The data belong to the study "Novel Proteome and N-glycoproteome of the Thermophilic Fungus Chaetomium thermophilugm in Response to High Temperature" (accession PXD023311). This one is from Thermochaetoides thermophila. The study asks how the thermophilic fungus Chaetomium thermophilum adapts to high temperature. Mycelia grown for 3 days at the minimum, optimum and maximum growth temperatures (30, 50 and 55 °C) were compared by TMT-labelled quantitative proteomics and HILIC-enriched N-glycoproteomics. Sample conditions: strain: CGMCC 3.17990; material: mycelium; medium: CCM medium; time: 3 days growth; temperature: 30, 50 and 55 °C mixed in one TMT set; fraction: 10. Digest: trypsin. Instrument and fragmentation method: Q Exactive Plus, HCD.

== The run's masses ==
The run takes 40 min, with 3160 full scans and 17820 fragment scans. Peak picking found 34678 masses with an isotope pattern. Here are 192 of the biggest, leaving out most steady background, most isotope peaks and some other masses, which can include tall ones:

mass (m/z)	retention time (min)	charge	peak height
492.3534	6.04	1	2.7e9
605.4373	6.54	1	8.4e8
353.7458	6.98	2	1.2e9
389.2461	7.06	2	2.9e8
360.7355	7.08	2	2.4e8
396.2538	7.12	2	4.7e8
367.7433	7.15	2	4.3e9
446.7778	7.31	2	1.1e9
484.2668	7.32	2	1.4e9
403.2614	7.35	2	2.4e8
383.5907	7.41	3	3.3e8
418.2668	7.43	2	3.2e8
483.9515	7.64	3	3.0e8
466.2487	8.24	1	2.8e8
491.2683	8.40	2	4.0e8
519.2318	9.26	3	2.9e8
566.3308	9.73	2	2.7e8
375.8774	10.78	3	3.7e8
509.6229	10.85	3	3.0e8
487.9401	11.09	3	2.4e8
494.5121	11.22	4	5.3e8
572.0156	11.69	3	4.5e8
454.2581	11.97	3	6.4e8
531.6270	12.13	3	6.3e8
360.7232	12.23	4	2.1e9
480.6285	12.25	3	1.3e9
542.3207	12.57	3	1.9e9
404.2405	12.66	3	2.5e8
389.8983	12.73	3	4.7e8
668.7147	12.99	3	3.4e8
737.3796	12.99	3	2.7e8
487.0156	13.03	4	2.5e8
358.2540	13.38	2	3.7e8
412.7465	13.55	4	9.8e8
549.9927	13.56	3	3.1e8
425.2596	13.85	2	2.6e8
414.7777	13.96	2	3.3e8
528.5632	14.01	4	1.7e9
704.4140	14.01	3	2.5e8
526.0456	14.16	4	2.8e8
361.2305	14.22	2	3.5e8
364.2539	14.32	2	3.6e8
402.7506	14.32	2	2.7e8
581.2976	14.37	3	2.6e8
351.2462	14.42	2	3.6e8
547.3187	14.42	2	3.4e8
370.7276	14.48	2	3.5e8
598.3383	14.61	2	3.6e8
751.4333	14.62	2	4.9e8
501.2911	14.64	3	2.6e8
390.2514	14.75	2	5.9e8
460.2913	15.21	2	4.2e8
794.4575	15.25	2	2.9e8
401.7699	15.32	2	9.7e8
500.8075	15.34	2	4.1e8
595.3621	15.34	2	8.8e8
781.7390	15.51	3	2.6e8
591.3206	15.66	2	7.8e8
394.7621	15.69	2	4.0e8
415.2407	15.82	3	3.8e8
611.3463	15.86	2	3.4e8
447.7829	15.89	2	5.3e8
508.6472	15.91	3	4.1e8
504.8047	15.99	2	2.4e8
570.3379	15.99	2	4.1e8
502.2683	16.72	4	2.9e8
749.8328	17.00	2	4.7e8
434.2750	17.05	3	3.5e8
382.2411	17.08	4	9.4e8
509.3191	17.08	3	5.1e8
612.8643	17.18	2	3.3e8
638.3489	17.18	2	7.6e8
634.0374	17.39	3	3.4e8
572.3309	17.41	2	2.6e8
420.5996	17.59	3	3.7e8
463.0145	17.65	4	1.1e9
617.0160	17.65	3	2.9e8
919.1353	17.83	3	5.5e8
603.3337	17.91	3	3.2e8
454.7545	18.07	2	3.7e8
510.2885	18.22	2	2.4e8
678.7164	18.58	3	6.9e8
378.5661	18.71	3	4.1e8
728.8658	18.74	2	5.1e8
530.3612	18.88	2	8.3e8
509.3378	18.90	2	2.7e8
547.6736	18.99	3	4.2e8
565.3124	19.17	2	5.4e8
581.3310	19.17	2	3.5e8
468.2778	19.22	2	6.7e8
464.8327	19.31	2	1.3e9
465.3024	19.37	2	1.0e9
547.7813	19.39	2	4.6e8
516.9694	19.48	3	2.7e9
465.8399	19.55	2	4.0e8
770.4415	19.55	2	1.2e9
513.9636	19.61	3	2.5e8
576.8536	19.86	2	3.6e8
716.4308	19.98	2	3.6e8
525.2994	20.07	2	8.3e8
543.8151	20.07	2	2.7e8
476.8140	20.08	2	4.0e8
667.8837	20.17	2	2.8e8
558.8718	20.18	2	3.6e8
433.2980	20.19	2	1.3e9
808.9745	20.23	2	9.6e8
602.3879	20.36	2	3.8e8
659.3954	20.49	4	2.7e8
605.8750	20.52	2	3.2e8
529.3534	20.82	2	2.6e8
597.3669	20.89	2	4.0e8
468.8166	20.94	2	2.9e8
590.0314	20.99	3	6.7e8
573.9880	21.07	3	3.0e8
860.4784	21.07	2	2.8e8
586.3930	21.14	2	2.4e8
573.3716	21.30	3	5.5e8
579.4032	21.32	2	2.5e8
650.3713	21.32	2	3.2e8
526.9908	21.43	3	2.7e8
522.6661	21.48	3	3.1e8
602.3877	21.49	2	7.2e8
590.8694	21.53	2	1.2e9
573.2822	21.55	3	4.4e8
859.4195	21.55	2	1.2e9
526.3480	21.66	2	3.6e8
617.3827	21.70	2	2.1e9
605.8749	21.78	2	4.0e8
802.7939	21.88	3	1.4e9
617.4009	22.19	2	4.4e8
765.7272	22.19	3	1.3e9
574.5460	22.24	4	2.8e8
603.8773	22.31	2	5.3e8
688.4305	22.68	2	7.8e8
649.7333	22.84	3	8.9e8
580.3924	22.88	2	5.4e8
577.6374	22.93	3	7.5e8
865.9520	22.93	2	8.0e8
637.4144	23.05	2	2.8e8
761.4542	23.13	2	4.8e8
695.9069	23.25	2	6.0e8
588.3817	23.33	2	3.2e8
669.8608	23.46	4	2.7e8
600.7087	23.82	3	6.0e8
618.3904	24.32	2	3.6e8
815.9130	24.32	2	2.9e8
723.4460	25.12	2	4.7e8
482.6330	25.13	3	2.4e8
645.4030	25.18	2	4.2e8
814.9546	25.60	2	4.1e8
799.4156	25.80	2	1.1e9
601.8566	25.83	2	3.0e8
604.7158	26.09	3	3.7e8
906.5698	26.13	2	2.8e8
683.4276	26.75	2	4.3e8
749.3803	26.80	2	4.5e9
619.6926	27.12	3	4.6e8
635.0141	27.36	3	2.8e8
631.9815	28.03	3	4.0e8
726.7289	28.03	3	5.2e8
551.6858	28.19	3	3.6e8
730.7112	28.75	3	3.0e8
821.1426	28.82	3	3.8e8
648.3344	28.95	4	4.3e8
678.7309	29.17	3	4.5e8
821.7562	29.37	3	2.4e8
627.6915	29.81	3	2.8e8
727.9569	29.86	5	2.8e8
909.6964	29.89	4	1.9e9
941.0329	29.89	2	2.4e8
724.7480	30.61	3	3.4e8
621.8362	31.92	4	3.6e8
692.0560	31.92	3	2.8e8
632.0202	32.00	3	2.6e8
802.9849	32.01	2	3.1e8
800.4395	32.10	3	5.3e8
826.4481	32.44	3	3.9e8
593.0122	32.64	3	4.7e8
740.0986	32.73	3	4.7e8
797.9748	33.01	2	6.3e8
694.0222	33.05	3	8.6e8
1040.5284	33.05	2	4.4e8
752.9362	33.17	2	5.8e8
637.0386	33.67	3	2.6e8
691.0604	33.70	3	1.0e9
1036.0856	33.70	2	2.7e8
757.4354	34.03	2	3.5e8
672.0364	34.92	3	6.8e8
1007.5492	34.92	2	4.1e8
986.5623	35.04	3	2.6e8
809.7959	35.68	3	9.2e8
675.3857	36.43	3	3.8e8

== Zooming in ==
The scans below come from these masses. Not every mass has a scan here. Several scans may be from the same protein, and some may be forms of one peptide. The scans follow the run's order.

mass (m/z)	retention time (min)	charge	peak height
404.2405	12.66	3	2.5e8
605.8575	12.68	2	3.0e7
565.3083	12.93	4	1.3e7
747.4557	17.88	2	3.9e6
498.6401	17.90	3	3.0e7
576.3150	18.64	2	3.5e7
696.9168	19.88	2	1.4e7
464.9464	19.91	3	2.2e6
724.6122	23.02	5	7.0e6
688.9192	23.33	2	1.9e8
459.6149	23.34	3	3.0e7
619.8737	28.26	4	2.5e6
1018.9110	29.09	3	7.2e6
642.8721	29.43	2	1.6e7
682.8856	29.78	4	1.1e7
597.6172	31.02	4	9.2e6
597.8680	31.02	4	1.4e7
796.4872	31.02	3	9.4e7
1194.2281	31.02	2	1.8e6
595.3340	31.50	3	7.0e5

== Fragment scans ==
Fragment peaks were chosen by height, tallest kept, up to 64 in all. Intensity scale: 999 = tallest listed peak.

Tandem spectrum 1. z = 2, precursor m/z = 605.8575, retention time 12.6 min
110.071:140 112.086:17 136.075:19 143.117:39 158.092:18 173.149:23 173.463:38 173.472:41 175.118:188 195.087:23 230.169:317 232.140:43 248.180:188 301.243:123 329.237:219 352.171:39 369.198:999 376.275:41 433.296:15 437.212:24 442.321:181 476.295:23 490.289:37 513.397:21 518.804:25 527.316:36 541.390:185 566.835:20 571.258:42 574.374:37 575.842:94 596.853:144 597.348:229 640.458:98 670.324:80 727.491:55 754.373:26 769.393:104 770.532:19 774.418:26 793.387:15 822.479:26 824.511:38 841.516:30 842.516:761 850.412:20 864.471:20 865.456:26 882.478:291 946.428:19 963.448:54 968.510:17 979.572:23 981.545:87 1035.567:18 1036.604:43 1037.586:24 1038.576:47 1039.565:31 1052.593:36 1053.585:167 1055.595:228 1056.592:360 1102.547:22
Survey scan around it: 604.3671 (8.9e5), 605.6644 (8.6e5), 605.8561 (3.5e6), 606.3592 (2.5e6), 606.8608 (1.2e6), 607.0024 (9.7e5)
Peaks accounted for: y1 +R (175.12) | y2 +G (232.14) | y3 +H (369.20) | y5 +SD (571.26) | y6 +V (670.32) | y7 +V (769.39) | y8 +L (882.48) | b1 +[+229.1629]-V (329.24) | b2 +L (442.32) | b3 +V (541.39) | b4 +V (640.46) | b5 +S (727.49) | b6 +D (842.52) | b7 +H (979.57) | b7++ (490.29) | b8 +G (1036.60) | b8++ (518.80) | y1-NH3 (158.09) | y3-NH3 (352.17) | y8-H2O (864.47) | y8-NH3 (865.46) | b6-H2O (824.51) | a1 (301.24) | a3 (513.40) | precursor-H2O++ (596.85) | precursor-NH3++ (597.35) | HG internal (195.09) | H immonium (110.07) | R-NH3 immonium (112.09) | whole tag (230.17)
Candidates:
#1 [+229.1629]-VLVVSDHGR, probability 0.99

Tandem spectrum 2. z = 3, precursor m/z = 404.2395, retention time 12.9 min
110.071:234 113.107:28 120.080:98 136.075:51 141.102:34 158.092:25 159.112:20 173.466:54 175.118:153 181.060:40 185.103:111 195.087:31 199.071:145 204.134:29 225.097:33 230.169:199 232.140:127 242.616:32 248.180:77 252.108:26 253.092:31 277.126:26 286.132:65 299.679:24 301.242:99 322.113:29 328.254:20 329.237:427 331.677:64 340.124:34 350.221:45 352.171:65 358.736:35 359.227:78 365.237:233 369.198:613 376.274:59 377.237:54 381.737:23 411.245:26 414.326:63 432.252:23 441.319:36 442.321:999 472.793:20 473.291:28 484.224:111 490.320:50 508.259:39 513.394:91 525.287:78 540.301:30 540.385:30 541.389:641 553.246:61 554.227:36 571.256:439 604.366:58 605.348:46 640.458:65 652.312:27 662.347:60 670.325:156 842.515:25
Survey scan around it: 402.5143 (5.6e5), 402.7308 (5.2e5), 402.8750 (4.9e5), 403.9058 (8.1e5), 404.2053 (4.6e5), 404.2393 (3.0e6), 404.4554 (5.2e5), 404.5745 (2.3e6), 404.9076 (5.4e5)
The same neutral mass as scan 1, in a different charge state and at about the same time. Shared peaks include that scan's b3, b4, b6, y1, y2, y3, y5 and y6.
Peaks accounted for: y1 +R (175.12) | y2 +G (232.14) | y3 +H (369.20) | y3++ (185.10) | y4 +D (484.22) | y4++ (242.62) | y5 +S (571.26) | y5++ (286.13) | y6 +V (670.33) | b1 +[+229.1629]-V (329.24) | b2 +L (442.32) | b3 +V (541.39) | b4 +V (640.46) | b6 +SD (842.52) | y1-NH3 (158.09) | y3-NH3 (352.17) | y5-H2O (553.25) | y5-NH3 (554.23) | y5-H2O++ (277.13) | y6-H2O (652.31) | a1 (301.24) | a2 (414.33) | a3 (513.39) | HG internal (195.09) | DH-CO internal (225.10) | DH internal (253.09) | SDH-H2O internal (322.11) | SDH internal (340.12) | H immonium (110.07) | whole tag (230.17)
Candidates:
#1 [+229.1629]-VLVVSDHGR, probability 0.99

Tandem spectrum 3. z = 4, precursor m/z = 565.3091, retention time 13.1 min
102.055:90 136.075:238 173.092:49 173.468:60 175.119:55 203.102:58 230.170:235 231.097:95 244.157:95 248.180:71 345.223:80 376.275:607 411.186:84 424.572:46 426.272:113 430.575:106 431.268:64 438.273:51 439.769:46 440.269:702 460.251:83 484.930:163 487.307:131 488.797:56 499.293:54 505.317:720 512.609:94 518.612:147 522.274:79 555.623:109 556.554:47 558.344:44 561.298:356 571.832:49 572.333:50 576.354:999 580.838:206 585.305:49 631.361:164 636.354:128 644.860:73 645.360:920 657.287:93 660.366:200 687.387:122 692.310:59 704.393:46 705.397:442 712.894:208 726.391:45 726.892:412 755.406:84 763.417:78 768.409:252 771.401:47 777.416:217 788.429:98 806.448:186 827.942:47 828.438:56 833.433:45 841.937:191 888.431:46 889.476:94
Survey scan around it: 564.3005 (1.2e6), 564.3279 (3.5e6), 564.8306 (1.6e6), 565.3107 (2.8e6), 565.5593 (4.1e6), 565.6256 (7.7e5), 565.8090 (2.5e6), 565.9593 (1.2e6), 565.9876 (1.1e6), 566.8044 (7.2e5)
Peaks accounted for: y1 +K[+229.1629] (376.28) | y2 +E (505.32) | y3 +A (576.35) | y4 +E (705.40) | y5 +T (806.45) | b2 +[+229.1629]-EY (522.27) | b3++ +K[+229.1629] (440.27) | b4++ +P (488.80) | b6++ +PS (580.84) | b7++ +E (645.36) | b8++ +Y (726.89) | b9++ +T (777.42) | b10++ +E (841.94) | y2-H2O (487.31) | y2-H2O++ (244.16) | y3-H2O (558.34) | y4-H2O (687.39) | y5-H2O (788.43) | b3-H2O++ (431.27) | b6-H2O++ (571.83) | b7-H2O++ (636.35) | b9-H2O++ (768.41) | TE-CO internal (203.10) | TE internal (231.10) | PPSE internal (411.19) | E immonium (102.06) | Y immonium (136.08) | whole tag (230.17) | b6-H2O++ iso1 (572.33)
Candidates:
#1 [+229.1629]-EYK[+229.1629]PPSEYTEAEK[+229.1629], probability 0.99

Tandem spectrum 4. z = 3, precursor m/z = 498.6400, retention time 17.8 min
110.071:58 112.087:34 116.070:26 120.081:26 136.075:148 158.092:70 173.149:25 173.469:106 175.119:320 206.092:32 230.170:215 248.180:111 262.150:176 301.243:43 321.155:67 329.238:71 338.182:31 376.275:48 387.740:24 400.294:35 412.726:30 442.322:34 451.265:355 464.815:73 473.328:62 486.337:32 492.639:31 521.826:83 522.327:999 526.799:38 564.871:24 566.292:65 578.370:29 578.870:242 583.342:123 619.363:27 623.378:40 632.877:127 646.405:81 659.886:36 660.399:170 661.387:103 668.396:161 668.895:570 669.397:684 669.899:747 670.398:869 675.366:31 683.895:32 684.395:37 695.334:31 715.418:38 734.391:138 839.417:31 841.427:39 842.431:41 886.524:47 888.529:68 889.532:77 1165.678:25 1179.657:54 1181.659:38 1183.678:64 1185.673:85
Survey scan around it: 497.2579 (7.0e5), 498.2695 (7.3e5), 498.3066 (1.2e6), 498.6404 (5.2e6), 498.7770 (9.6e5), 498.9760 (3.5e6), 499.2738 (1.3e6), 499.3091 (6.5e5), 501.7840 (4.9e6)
Peaks accounted for: y1 +R (175.12) | y2 +Y (338.18) | y3 +I (451.27) | y4 +D (566.29) | y5 +E (695.33) | y6++ +K[+229.1629] (526.80) | y7 +L (1165.68) | y7++ (583.34) | b1 +[+229.1629]-V (329.24) | b2 +L (442.32) | b3++ +K[+229.1629] (400.29) | b4++ +E (464.82) | b5++ +D (522.33) | b6++ +I (578.87) | b7++ +Y (660.40) | y1-NH3 (158.09) | y2-NH3 (321.16) | a1 (301.24) | precursor-H2O+++ (492.64) | LK[+229.1629]ED internal (715.42) | R-NH3 immonium (112.09) | Y immonium (136.08) | whole tag (230.17)
Candidates:
#1 [+229.1629]-VLK[+229.1629]EDIYR, probability 0.99

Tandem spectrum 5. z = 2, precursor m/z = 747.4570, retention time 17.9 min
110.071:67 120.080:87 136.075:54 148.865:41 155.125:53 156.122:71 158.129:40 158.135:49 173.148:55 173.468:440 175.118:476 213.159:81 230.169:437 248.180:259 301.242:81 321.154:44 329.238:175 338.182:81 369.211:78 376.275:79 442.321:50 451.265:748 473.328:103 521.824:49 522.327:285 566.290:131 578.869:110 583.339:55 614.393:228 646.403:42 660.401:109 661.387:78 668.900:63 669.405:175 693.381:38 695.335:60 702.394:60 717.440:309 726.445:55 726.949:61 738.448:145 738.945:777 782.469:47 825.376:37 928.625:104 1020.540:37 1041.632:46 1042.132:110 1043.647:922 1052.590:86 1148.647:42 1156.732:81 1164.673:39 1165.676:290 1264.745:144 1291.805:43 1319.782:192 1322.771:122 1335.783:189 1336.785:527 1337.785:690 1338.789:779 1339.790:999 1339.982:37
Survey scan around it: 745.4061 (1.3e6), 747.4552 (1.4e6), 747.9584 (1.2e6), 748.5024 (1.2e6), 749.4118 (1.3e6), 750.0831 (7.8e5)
Same neutral mass as scan 4, in a different charge state and at about the same time. The peaks in common include that scan's b7++, y1, y2, y3, y4, y5, y7 and y7++.
Peaks accounted for: y1 +R (175.12) | y2 +Y (338.18) | y3 +I (451.27) | y4 +D (566.29) | y5 +E (695.34) | y6 +K[+229.1629] (1052.59) | y7 +L (1165.68) | y7++ (583.34) | b1 +[+229.1629]-V (329.24) | b2 +L (442.32) | b4 +K[+229.1629]E (928.63) | b5 +D (1043.65) | b5++ (522.33) | b6 +I (1156.73) | b6++ (578.87) | b7 +Y (1319.78) | b7++ (660.40) | y2-NH3 (321.15) | y7-NH3 (1148.65) | a1 (301.24) | a7 (1291.81) | precursor-H2O++ (738.45) | precursor-NH3++ (738.95) | Y immonium (136.08) | whole tag (230.17)
Candidates:
#1 [+229.1629]-VLK[+229.1629]EDIYR, probability 0.99

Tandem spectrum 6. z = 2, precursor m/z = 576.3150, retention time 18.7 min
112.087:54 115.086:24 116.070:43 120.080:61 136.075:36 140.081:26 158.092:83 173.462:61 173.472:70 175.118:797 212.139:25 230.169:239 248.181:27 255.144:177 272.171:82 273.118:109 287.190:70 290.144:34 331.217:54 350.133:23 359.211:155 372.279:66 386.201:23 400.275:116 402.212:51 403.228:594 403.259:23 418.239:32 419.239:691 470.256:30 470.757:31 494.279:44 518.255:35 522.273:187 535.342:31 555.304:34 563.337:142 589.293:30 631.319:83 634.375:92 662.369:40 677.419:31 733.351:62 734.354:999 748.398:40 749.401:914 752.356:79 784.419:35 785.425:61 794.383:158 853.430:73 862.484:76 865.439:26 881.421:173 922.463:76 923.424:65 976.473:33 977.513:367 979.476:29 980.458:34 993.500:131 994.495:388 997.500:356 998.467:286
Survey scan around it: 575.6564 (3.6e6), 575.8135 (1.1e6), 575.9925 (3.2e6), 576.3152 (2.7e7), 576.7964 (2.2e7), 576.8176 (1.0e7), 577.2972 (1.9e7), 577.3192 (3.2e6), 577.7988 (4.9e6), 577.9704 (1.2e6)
Peaks accounted for: y1 +R (175.12) | y2 +D (290.14) | y3 +I (403.23) | y4 +D (518.26) | y5 +A (589.29) | y6 +Y (752.36) | y7 +L (865.44) | b1 +[+229.1629]-G (287.19) | b2 +L (400.28) | b3 +Y (563.34) | b4 +A (634.38) | b5 +D (749.40) | b6 +I (862.48) | b7 +D (977.51) | y1-NH3 (158.09) | y2-NH3 (273.12) | y3-NH3 (386.20) | a2 (372.28) | a3 (535.34) | YAD internal (350.13) | R-NH3 immonium (112.09) | Y immonium (136.08) | whole tag (230.17)
Candidates:
#1 [+229.1629]-GLYADIDR, probability 0.99
Further peaks fit a co-eluting peptide: [+229.1629]-EYPDFPR/2 at m/z 576.80, with y2 (272.17) | y3 (419.24) | b2 (522.27) | y5 (631.32) | b4 (734.35) | y6 (794.38) | b5 (881.42)

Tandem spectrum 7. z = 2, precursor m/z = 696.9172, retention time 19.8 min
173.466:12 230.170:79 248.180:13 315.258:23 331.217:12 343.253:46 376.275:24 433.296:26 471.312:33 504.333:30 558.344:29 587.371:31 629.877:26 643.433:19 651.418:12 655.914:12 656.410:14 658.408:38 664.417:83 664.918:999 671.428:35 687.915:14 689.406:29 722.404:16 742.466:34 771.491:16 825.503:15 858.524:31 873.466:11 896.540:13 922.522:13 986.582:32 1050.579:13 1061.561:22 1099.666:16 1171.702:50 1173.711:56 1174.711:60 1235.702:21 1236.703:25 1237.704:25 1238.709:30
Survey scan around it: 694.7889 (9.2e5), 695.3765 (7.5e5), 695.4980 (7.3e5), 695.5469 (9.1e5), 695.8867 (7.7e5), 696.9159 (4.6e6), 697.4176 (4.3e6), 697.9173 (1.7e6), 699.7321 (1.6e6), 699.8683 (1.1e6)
Peaks accounted for: y1 +K[+229.1629] (376.28) | y2 +G (433.30) | y3 +A (504.33) | y5 +AM[+15.9949] (722.40) | y7 +SL (922.52) | y8 +Q (1050.58) | b1 +[+229.1629]-L (343.25) | b2 +Q (471.31) | b3 +S (558.34) | b4 +L (671.43) | b5 +A (742.47) | y4-CH4SO (587.37) | y5-CH4SO (658.41) | y6-CH4SO (771.49) | y7-CH4SO (858.52) | y8-CH4SO (986.58) | b6-CH4SO (825.50) | b7-CH4SO (896.54) | a1 (315.26) | a4 (643.43) | precursor-CH4SO++ (664.92) | precursor-H2O++ (687.92) | whole tag (230.17)
Candidates:
#1 [+229.1629]-LQSLAM[+15.9949]AGK[+229.1629], probability 0.99

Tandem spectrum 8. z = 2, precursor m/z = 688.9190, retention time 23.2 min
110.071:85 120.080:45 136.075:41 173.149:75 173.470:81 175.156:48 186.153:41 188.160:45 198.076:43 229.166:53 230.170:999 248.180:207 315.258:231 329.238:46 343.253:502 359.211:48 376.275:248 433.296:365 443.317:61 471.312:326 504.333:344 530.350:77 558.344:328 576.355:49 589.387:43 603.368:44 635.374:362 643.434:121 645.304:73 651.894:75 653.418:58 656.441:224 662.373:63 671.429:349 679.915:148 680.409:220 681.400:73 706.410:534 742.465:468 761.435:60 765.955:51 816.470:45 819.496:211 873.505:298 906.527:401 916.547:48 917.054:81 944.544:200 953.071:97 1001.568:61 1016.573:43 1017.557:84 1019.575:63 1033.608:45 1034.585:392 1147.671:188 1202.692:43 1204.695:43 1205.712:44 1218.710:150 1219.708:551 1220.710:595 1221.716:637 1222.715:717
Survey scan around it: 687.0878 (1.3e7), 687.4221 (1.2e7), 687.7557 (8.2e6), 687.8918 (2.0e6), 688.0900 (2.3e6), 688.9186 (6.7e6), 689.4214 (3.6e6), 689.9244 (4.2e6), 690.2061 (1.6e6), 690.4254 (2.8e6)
Relative to scan 7, this peptide measures about 16.00 Da lighter. Shared peaks include that scan's b1, b2, b3, b4, b5, y1, y2 and y3. Shifted by that mass: that scan's y5 to 706.41, y7 to 906.53, y8 to 1034.59.
Peaks accounted for: y1 +K[+229.1629] (376.28) | y2 +G (433.30) | y3 +A (504.33) | y4 +M (635.37) | y5 +A (706.41) | y6 +L (819.50) | y7 +S (906.53) | y8 +Q (1034.59) | b1 +[+229.1629]-L (343.25) | b2 +Q (471.31) | b3 +S (558.34) | b4 +L (671.43) | b5 +A (742.47) | b6 +M (873.51) | b7 +A (944.54) | b8 +G (1001.57) | y8-H2O (1016.57) | y8-NH3 (1017.56) | b4-H2O (653.42) | a1 (315.26) | a2 (443.32) | a3 (530.35) | a4 (643.43) | a7 (916.55) | precursor-H2O++ (679.92) | precursor-NH3++ (680.41) | whole tag (230.17)
Candidates:
#1 [+229.1629]-LQSLAMAGK[+229.1629], probability 0.99

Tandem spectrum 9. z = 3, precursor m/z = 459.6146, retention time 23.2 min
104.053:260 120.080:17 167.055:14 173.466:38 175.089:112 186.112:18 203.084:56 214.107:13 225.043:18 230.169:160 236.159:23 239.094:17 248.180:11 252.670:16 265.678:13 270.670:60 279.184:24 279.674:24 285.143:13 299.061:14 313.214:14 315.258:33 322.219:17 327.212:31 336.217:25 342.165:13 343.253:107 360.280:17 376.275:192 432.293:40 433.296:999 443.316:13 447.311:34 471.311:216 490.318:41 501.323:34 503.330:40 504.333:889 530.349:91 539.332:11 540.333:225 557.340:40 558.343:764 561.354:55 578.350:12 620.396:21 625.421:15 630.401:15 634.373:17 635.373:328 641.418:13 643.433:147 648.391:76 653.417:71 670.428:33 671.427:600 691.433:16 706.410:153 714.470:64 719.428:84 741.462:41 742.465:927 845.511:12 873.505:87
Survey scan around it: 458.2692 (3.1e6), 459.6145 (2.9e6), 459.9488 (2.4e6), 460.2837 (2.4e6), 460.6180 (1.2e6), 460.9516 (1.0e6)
Same neutral mass as scan 8, in a different charge state and at about the same time. The peaks in common include that scan's b4, b5, b6, y1, y2, y3, y4 and y5.
Peaks accounted for: y1 +K[+229.1629] (376.28) | y2 +G (433.30) | y3 +A (504.33) | y3++ (252.67) | y4 +M (635.37) | y5 +A (706.41) | b1 +[+229.1629]-L (343.25) | b2 +Q (471.31) | b3 +S (558.34) | b4 +L (671.43) | b5 +A (742.47) | b6 +M (873.51) | b3-H2O (540.33) | b4-H2O (653.42) | a1 (315.26) | a2 (443.32) | a3 (530.35) | a4 (643.43) | a5 (714.47) | a6 (845.51) | AM-CO internal (175.09) | AM internal (203.08) | M immonium (104.05) | whole tag (230.17)
Candidates:
#1 [+229.1629]-LQSLAMAGK[+229.1629], probability 0.99

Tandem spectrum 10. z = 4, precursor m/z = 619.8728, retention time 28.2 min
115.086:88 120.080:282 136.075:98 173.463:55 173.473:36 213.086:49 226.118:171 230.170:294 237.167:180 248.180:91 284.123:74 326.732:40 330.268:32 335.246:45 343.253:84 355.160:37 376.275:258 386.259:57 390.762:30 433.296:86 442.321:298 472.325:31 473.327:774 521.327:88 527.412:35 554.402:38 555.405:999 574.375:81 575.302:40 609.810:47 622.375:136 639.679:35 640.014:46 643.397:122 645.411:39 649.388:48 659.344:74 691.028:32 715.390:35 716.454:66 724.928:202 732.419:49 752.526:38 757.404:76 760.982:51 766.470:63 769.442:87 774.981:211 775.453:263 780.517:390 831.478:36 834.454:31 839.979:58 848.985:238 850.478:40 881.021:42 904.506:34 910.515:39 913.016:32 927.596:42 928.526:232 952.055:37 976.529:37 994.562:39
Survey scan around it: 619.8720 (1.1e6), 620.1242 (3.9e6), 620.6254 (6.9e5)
Peaks accounted for: y1 +K[+229.1629] (376.28) | y2 +P (473.33) | y2++ (237.17) | y3 +T (574.38) | y4 +A (645.41) | y5 +A (716.45) | y6 +D (831.48) | y7 +P (928.53) | y8++ +K[+229.1629] (643.40) | y9++ +Y (724.93) | y10++ +T (775.45) | y11++ +F (848.99) | y12++ +Q (913.02) | b1 +[+229.1629]-L (343.25) | b2 +V (442.32) | b3 +L (555.41) | b5 +PQ (780.52) | b9++ (774.98) | b11++ +PD (881.02) | b13++ +AA (952.06) | y7-H2O (910.52) | y11-H2O++ (839.98) | y12-NH3++ (904.51) | b9-NH3++ (766.47) | a3 (527.41) | a5 (752.53) | PD internal (213.09) | PQ internal (226.12) | PDA internal (284.12) | PDAA internal (355.16) | YK[+229.1629] internal (521.33) | TYK[+229.1629] internal (622.38) | FTYK[+229.1629] internal (769.44) | F immonium (120.08) | Y immonium (136.08) | whole tag (230.17)
Candidates:
#1 [+229.1629]-LVLPQFTYK[+229.1629]PDAATPK[+229.1629], probability 0.99

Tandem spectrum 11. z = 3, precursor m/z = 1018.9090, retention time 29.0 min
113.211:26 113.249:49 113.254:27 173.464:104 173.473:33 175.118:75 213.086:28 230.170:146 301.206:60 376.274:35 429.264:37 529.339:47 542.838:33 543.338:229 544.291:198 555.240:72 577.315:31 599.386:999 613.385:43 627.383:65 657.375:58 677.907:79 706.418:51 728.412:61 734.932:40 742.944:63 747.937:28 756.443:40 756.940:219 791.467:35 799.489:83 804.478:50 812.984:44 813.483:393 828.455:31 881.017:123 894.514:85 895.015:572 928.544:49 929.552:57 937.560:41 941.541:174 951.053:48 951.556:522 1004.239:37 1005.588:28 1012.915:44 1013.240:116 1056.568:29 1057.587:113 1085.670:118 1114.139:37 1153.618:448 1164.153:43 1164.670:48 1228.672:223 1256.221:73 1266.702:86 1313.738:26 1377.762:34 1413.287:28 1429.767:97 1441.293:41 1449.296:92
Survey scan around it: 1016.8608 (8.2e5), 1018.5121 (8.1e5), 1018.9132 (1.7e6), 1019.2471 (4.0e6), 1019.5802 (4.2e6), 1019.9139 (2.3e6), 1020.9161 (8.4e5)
Peaks accounted for: y1 +R (175.12) | y5 (599.39) | y7 +ND (828.46) | y8 +I (941.54) | y9 +D (1056.57) | y10 +P (1153.62) | y10++ (577.32) | y11 +L (1266.70) | y12 +Y (1429.77) | y19++ (1164.15) | y21++ +LA (1256.22) | y22++ +D (1313.74) | y23++ +Q (1377.76) | b1 +[+229.1629]-A (301.21) | b2 +Q (429.26) | b3 +D (544.29) | b4 +L (657.38) | b5 +A (728.41) | b6 +K[+229.1629] (1085.67) | b6++ (543.34) | b8++ +PA (627.38) | b9++ +T (677.91) | b10++ +G (706.42) | b11++ +T (756.94) | b12++ +L (813.48) | b13++ +Y (895.02) | b14++ +L (951.56) | b16++ +PD (1057.59) | b17++ +I (1114.14) | b19++ +ND (1228.67) | b11-H2O++ (747.94) | b12-H2O++ (804.48) | precursor-H2O+++ (1012.92) | precursor-NH3+++ (1013.24) | PD internal (213.09) | PDIND internal (555.24) | whole tag (230.17)
Candidates:
#1 [+229.1629]-AQDLAK[+229.1629]PATGTLYLPDINDPTLIR, probability 0.99

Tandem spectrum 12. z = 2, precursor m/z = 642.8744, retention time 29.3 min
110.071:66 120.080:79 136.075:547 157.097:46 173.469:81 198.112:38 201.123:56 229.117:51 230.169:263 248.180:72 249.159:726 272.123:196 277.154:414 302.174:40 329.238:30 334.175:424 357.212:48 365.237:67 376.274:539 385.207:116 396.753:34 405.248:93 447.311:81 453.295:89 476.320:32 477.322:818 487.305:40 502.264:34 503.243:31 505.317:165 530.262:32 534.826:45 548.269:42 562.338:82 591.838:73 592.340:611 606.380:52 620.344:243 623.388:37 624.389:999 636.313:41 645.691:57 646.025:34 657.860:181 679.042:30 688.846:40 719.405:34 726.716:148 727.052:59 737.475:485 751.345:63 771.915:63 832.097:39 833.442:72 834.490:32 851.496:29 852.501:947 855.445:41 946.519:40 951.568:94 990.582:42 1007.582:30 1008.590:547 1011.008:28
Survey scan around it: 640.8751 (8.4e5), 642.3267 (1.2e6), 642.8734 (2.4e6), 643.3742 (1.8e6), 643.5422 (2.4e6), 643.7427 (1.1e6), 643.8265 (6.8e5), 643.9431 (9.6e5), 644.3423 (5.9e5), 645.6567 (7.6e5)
Peaks accounted for: y1 +K[+229.1629] (376.27) | y2 +T (477.32) | y3 +F (624.39) | y4 +L (737.48) | y5 +D (852.50) | y6 +V (951.57) | y7 +G (1008.59) | b2 +YL (277.15) | b3 +G (334.18) | b5 +VD (548.27) | y3-H2O (606.38) | y5-H2O (834.49) | y7-H2O (990.58) | b5-H2O (530.26) | a2 (249.16) | GV internal (157.10) | DL-CO internal (201.12) | DL internal (229.12) | GVD internal (272.12) | LGVD internal (385.21) | F immonium (120.08) | Y immonium (136.08) | whole tag (230.17)
Candidates:
#1 YLGVDLFTK[+229.1629], probability 0.99

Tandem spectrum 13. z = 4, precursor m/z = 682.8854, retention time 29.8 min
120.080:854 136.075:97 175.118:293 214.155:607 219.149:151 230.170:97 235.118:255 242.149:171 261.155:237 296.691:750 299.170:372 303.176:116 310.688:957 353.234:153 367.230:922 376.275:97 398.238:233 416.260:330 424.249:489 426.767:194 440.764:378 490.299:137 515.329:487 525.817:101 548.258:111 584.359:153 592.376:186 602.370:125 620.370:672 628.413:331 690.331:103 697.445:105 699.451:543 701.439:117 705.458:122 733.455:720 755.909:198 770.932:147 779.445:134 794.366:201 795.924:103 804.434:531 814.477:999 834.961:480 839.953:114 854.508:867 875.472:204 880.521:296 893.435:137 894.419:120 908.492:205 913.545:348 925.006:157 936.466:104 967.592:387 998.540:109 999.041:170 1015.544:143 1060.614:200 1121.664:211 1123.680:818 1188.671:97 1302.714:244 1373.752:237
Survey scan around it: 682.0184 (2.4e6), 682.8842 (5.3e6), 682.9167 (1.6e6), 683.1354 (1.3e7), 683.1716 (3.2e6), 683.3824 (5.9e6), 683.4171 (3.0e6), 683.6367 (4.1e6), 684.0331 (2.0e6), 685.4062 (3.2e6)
Peaks accounted for: y1 +R (175.12) | y2 +Q (303.18) | y3 +L (416.26) | y4 +V (515.33) | y5 +L (628.41) | y6 +A (699.45) | y7 +D (814.48) | y8 +V (913.55) | y9 +F (1060.61) | y10 +Q (1188.67) | y11 +N (1302.71) | y12 +A (1373.75) | y13++ +H (755.91) | y14++ +P (804.43) | y15++ +A (839.95) | y16++ +A (875.47) | y17++ +V (925.01) | y18++ +F (998.54) | b1 +[+229.1629]-H (367.23) | b2 +G (424.25) | b3++ +P (261.16) | b4 +V (620.37) | b4++ (310.69) | b5 +L (733.46) | b6 +F (880.52) | b6++ (440.76) | b7++ +V (490.30) | b8++ +A (525.82) | b9 +A (1121.66) | b13++ (770.93) | b14++ +Q (834.96) | b15++ +F (908.49) | b17++ +VD (1015.54) | y14-NH3++ (795.92) | a4 (592.38) | a5 (705.46) | LQ-CO internal (214.16) | PH internal (235.12) | LQ internal (242.15) | PHANQ internal (548.26) | F immonium (120.08) | whole tag (230.17) | y18++ iso1 (999.04)
Candidates:
#1 [+229.1629]-HGPVLFVAAPHANQFVDALVLQR, probability 0.99

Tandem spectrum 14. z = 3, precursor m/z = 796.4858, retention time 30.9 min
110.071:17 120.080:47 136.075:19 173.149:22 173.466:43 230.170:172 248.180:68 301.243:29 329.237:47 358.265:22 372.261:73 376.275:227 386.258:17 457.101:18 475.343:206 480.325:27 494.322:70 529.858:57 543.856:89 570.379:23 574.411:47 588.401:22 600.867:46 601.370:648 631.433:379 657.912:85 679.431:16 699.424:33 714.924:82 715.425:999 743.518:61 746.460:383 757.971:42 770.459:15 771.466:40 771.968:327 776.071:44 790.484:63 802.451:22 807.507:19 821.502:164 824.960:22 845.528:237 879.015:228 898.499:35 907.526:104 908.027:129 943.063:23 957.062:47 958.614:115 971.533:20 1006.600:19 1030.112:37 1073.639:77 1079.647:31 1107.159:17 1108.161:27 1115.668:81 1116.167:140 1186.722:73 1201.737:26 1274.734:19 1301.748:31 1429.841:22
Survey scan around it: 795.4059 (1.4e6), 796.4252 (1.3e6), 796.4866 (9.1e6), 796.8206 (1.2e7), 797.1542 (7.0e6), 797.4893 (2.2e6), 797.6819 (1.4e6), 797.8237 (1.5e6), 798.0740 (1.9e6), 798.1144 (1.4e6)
Peaks accounted for: y1 +K[+229.1629] (376.28) | y2 +V (475.34) | y3 +V (574.41) | y4 +G (631.43) | y5 +D (746.46) | y6 +V (845.53) | y7 +I (958.61) | y8 +D (1073.64) | y9 +I (1186.72) | y10 +D (1301.75) | y15++ (1030.11) | b1 +[+229.1629]-V (329.24) | b2 +G (386.26) | b3 +K[+229.1629] (743.52) | b3++ (372.26) | b5++ +PF (494.32) | b6++ +V (543.86) | b7 +D (1201.74) | b7++ (601.37) | b8++ +I (657.91) | b9 +D (1429.84) | b9++ (715.43) | b10++ +I (771.97) | b11++ +V (821.50) | b12++ +D (879.02) | b13++ +G (907.53) | b14++ +V (957.06) | b15++ +V (1006.60) | a1 (301.24) | a2 (358.27) | precursor-H2O+++ (790.48) | F immonium (120.08) | whole tag (230.17) | b13++ iso1 (908.03)
Candidates:
#1 [+229.1629]-VGK[+229.1629]PFVDIDIVDGVVK[+229.1629], probability 0.99

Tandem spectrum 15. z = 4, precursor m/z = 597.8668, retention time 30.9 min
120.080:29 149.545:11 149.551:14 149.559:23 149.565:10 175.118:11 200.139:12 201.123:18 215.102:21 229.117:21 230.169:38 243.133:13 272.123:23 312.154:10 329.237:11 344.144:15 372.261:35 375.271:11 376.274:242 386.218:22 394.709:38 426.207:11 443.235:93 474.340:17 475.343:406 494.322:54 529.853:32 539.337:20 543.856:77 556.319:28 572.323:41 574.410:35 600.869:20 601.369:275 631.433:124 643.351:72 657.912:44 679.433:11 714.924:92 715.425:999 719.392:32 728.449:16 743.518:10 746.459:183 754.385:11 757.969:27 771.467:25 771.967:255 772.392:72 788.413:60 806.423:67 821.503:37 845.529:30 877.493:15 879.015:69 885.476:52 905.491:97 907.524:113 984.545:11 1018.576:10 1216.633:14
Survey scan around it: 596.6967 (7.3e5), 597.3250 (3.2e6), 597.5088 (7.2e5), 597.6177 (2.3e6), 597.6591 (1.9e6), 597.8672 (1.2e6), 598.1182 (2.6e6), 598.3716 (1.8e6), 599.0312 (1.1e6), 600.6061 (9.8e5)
Peaks accounted for: y1 +K[+229.1629] (376.27) | y2 +V (475.34) | y3 +V (574.41) | y4 +G (631.43) | y5 +D (746.46) | y6 +V (845.53) | b1 +[+229.1629]-V (329.24) | b3 +GK[+229.1629] (743.52) | b3++ (372.26) | b5++ +PF (494.32) | b6++ +V (543.86) | b7++ +D (601.37) | b8++ +I (657.91) | b9++ +D (715.43) | b10++ +I (771.97) | b11++ +V (821.50) | b12++ +D (879.02) | b13++ +G (907.52) | y5-H2O (728.45) | DI-CO internal (201.12) | VD internal (215.10) | DI internal (229.12) | VDG internal (272.12) | DID internal (344.14) | F immonium (120.08) | whole tag (230.17)
Candidates:
#1 [+229.1629]-VGK[+229.1629]PFVDIDIVDGVVK[+229.1629] via the M+1 peak, probability 0.99

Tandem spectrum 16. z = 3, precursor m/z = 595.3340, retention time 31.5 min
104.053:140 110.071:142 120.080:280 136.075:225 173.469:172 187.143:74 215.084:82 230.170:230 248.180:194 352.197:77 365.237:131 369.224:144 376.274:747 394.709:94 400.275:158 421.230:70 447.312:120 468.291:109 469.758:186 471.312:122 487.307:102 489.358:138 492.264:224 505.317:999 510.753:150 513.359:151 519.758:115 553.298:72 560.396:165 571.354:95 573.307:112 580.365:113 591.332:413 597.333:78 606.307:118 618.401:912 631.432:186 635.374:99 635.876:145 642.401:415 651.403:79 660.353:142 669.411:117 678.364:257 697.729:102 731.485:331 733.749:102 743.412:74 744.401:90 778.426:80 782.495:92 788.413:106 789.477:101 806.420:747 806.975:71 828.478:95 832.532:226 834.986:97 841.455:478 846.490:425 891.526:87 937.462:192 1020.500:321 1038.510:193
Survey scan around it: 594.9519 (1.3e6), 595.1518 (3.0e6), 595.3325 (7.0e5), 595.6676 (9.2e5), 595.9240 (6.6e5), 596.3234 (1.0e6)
Peaks accounted for: y3 +PPR (369.22) | y4 +V (468.29) | y5 +E (597.33) | y6 +F (744.40) | y7 +P (841.46) | y7++ (421.23) | y8++ +P (469.76) | b2 +[+229.1629]-AV (400.28) | b3 +I (513.36) | b4 +E (642.40) | b6 +FG (846.49) | y3-NH3 (352.20) | b6-H2O (828.48) | F immonium (120.08) | whole tag (230.17)
Candidates:
#1 [+229.1629]-AVIEFGPPFEVPPR, probability 0.99

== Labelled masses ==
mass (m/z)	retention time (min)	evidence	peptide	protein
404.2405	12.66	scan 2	[+229.1629]-VLVVSDHGR	Putative woronin body protein (G0S1L2)
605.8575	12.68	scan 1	[+229.1629]-VLVVSDHGR	Putative woronin body protein (G0S1L2)
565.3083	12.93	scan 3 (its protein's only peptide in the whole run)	[+229.1629]-EYK[+229.1629]PPSEYTEAEK[+229.1629]	Putative nicotinamide mononucleotide transmembrane transporter protein (G0SD11) (rests on one peptide)
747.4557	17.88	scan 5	[+229.1629]-VLK[+229.1629]EDIYR	Dihydrolipoamide acetyltransferase component of pyruvate dehydrogenase complex (G0S0D3)
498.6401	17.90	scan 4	[+229.1629]-VLK[+229.1629]EDIYR	Dihydrolipoamide acetyltransferase component of pyruvate dehydrogenase complex (G0S0D3)
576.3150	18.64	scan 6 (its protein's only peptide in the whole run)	[+229.1629]-GLYADIDR	LSM1 (rests on one peptide)
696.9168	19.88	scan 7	[+229.1629]-LQSLAM[+15.9949]AGK[+229.1629]	Dihydrolipoamide acetyltransferase component of pyruvate dehydrogenase complex (G0S0D3)
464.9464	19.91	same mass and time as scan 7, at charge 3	[+229.1629]-LQSLAM[+15.9949]AGK[+229.1629]	Dihydrolipoamide acetyltransferase component of pyruvate dehydrogenase complex (G0S0D3)
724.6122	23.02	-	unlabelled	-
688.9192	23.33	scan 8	[+229.1629]-LQSLAMAGK[+229.1629]	Dihydrolipoamide acetyltransferase component of pyruvate dehydrogenase complex (G0S0D3)
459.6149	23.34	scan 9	[+229.1629]-LQSLAMAGK[+229.1629]	Dihydrolipoamide acetyltransferase component of pyruvate dehydrogenase complex (G0S0D3)
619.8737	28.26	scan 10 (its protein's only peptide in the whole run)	[+229.1629]-LVLPQFTYK[+229.1629]PDAATPK[+229.1629]	NUP152 (rests on one peptide)
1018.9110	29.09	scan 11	[+229.1629]-AQDLAK[+229.1629]PATGTLYLPDINDPTLIR	Glycerol-3-phosphate O-acyltransferase-like protein (G0SA73)
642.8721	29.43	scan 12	YLGVDLFTK[+229.1629]	Putative woronin body protein (G0S1L2)
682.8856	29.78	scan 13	[+229.1629]-HGPVLFVAAPHANQFVDALVLQR	Glycerol-3-phosphate O-acyltransferase-like protein (G0SA73)
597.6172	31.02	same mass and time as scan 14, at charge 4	[+229.1629]-VGK[+229.1629]PFVDIDIVDGVVK[+229.1629]	Dihydrolipoamide acetyltransferase component of pyruvate dehydrogenase complex (G0S0D3)
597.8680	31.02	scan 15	[+229.1629]-VGK[+229.1629]PFVDIDIVDGVVK[+229.1629] via the M+1 peak	Dihydrolipoamide acetyltransferase component of pyruvate dehydrogenase complex (G0S0D3)
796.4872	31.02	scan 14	[+229.1629]-VGK[+229.1629]PFVDIDIVDGVVK[+229.1629]	Dihydrolipoamide acetyltransferase component of pyruvate dehydrogenase complex (G0S0D3)
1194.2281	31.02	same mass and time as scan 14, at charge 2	[+229.1629]-VGK[+229.1629]PFVDIDIVDGVVK[+229.1629]	Dihydrolipoamide acetyltransferase component of pyruvate dehydrogenase complex (G0S0D3)
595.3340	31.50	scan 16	[+229.1629]-AVIEFGPPFEVPPR	Glycerol-3-phosphate O-acyltransferase-like protein (G0SA73)

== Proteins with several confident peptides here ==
- Scans 1, 2 and 12: 2 peptides of Putative woronin body protein (CTHT_0014000, G0S1L2, Chaetomium thermophilum). These scans cover residues 419-427 and 505-513 of its 527 residues.
- Scans 4, 5, 7, 8, 9, 14 and 15: 3 peptides of Dihydrolipoamide acetyltransferase component of pyruvate dehydrogenase complex (CTHT_0009610, G0S0D3, Chaetomium thermophilum). These scans cover residues 120-135, 218-225 and 403-411 of its 512 residues.
- Scans 11, 13 and 16: 3 peptides of Glycerol-3-phosphate O-acyltransferase-like protein (CTHT_0041240, G0SA73, Chaetomium thermophilum). These scans cover residues 35-57, 95-118 and 283-296 of its 759 residues.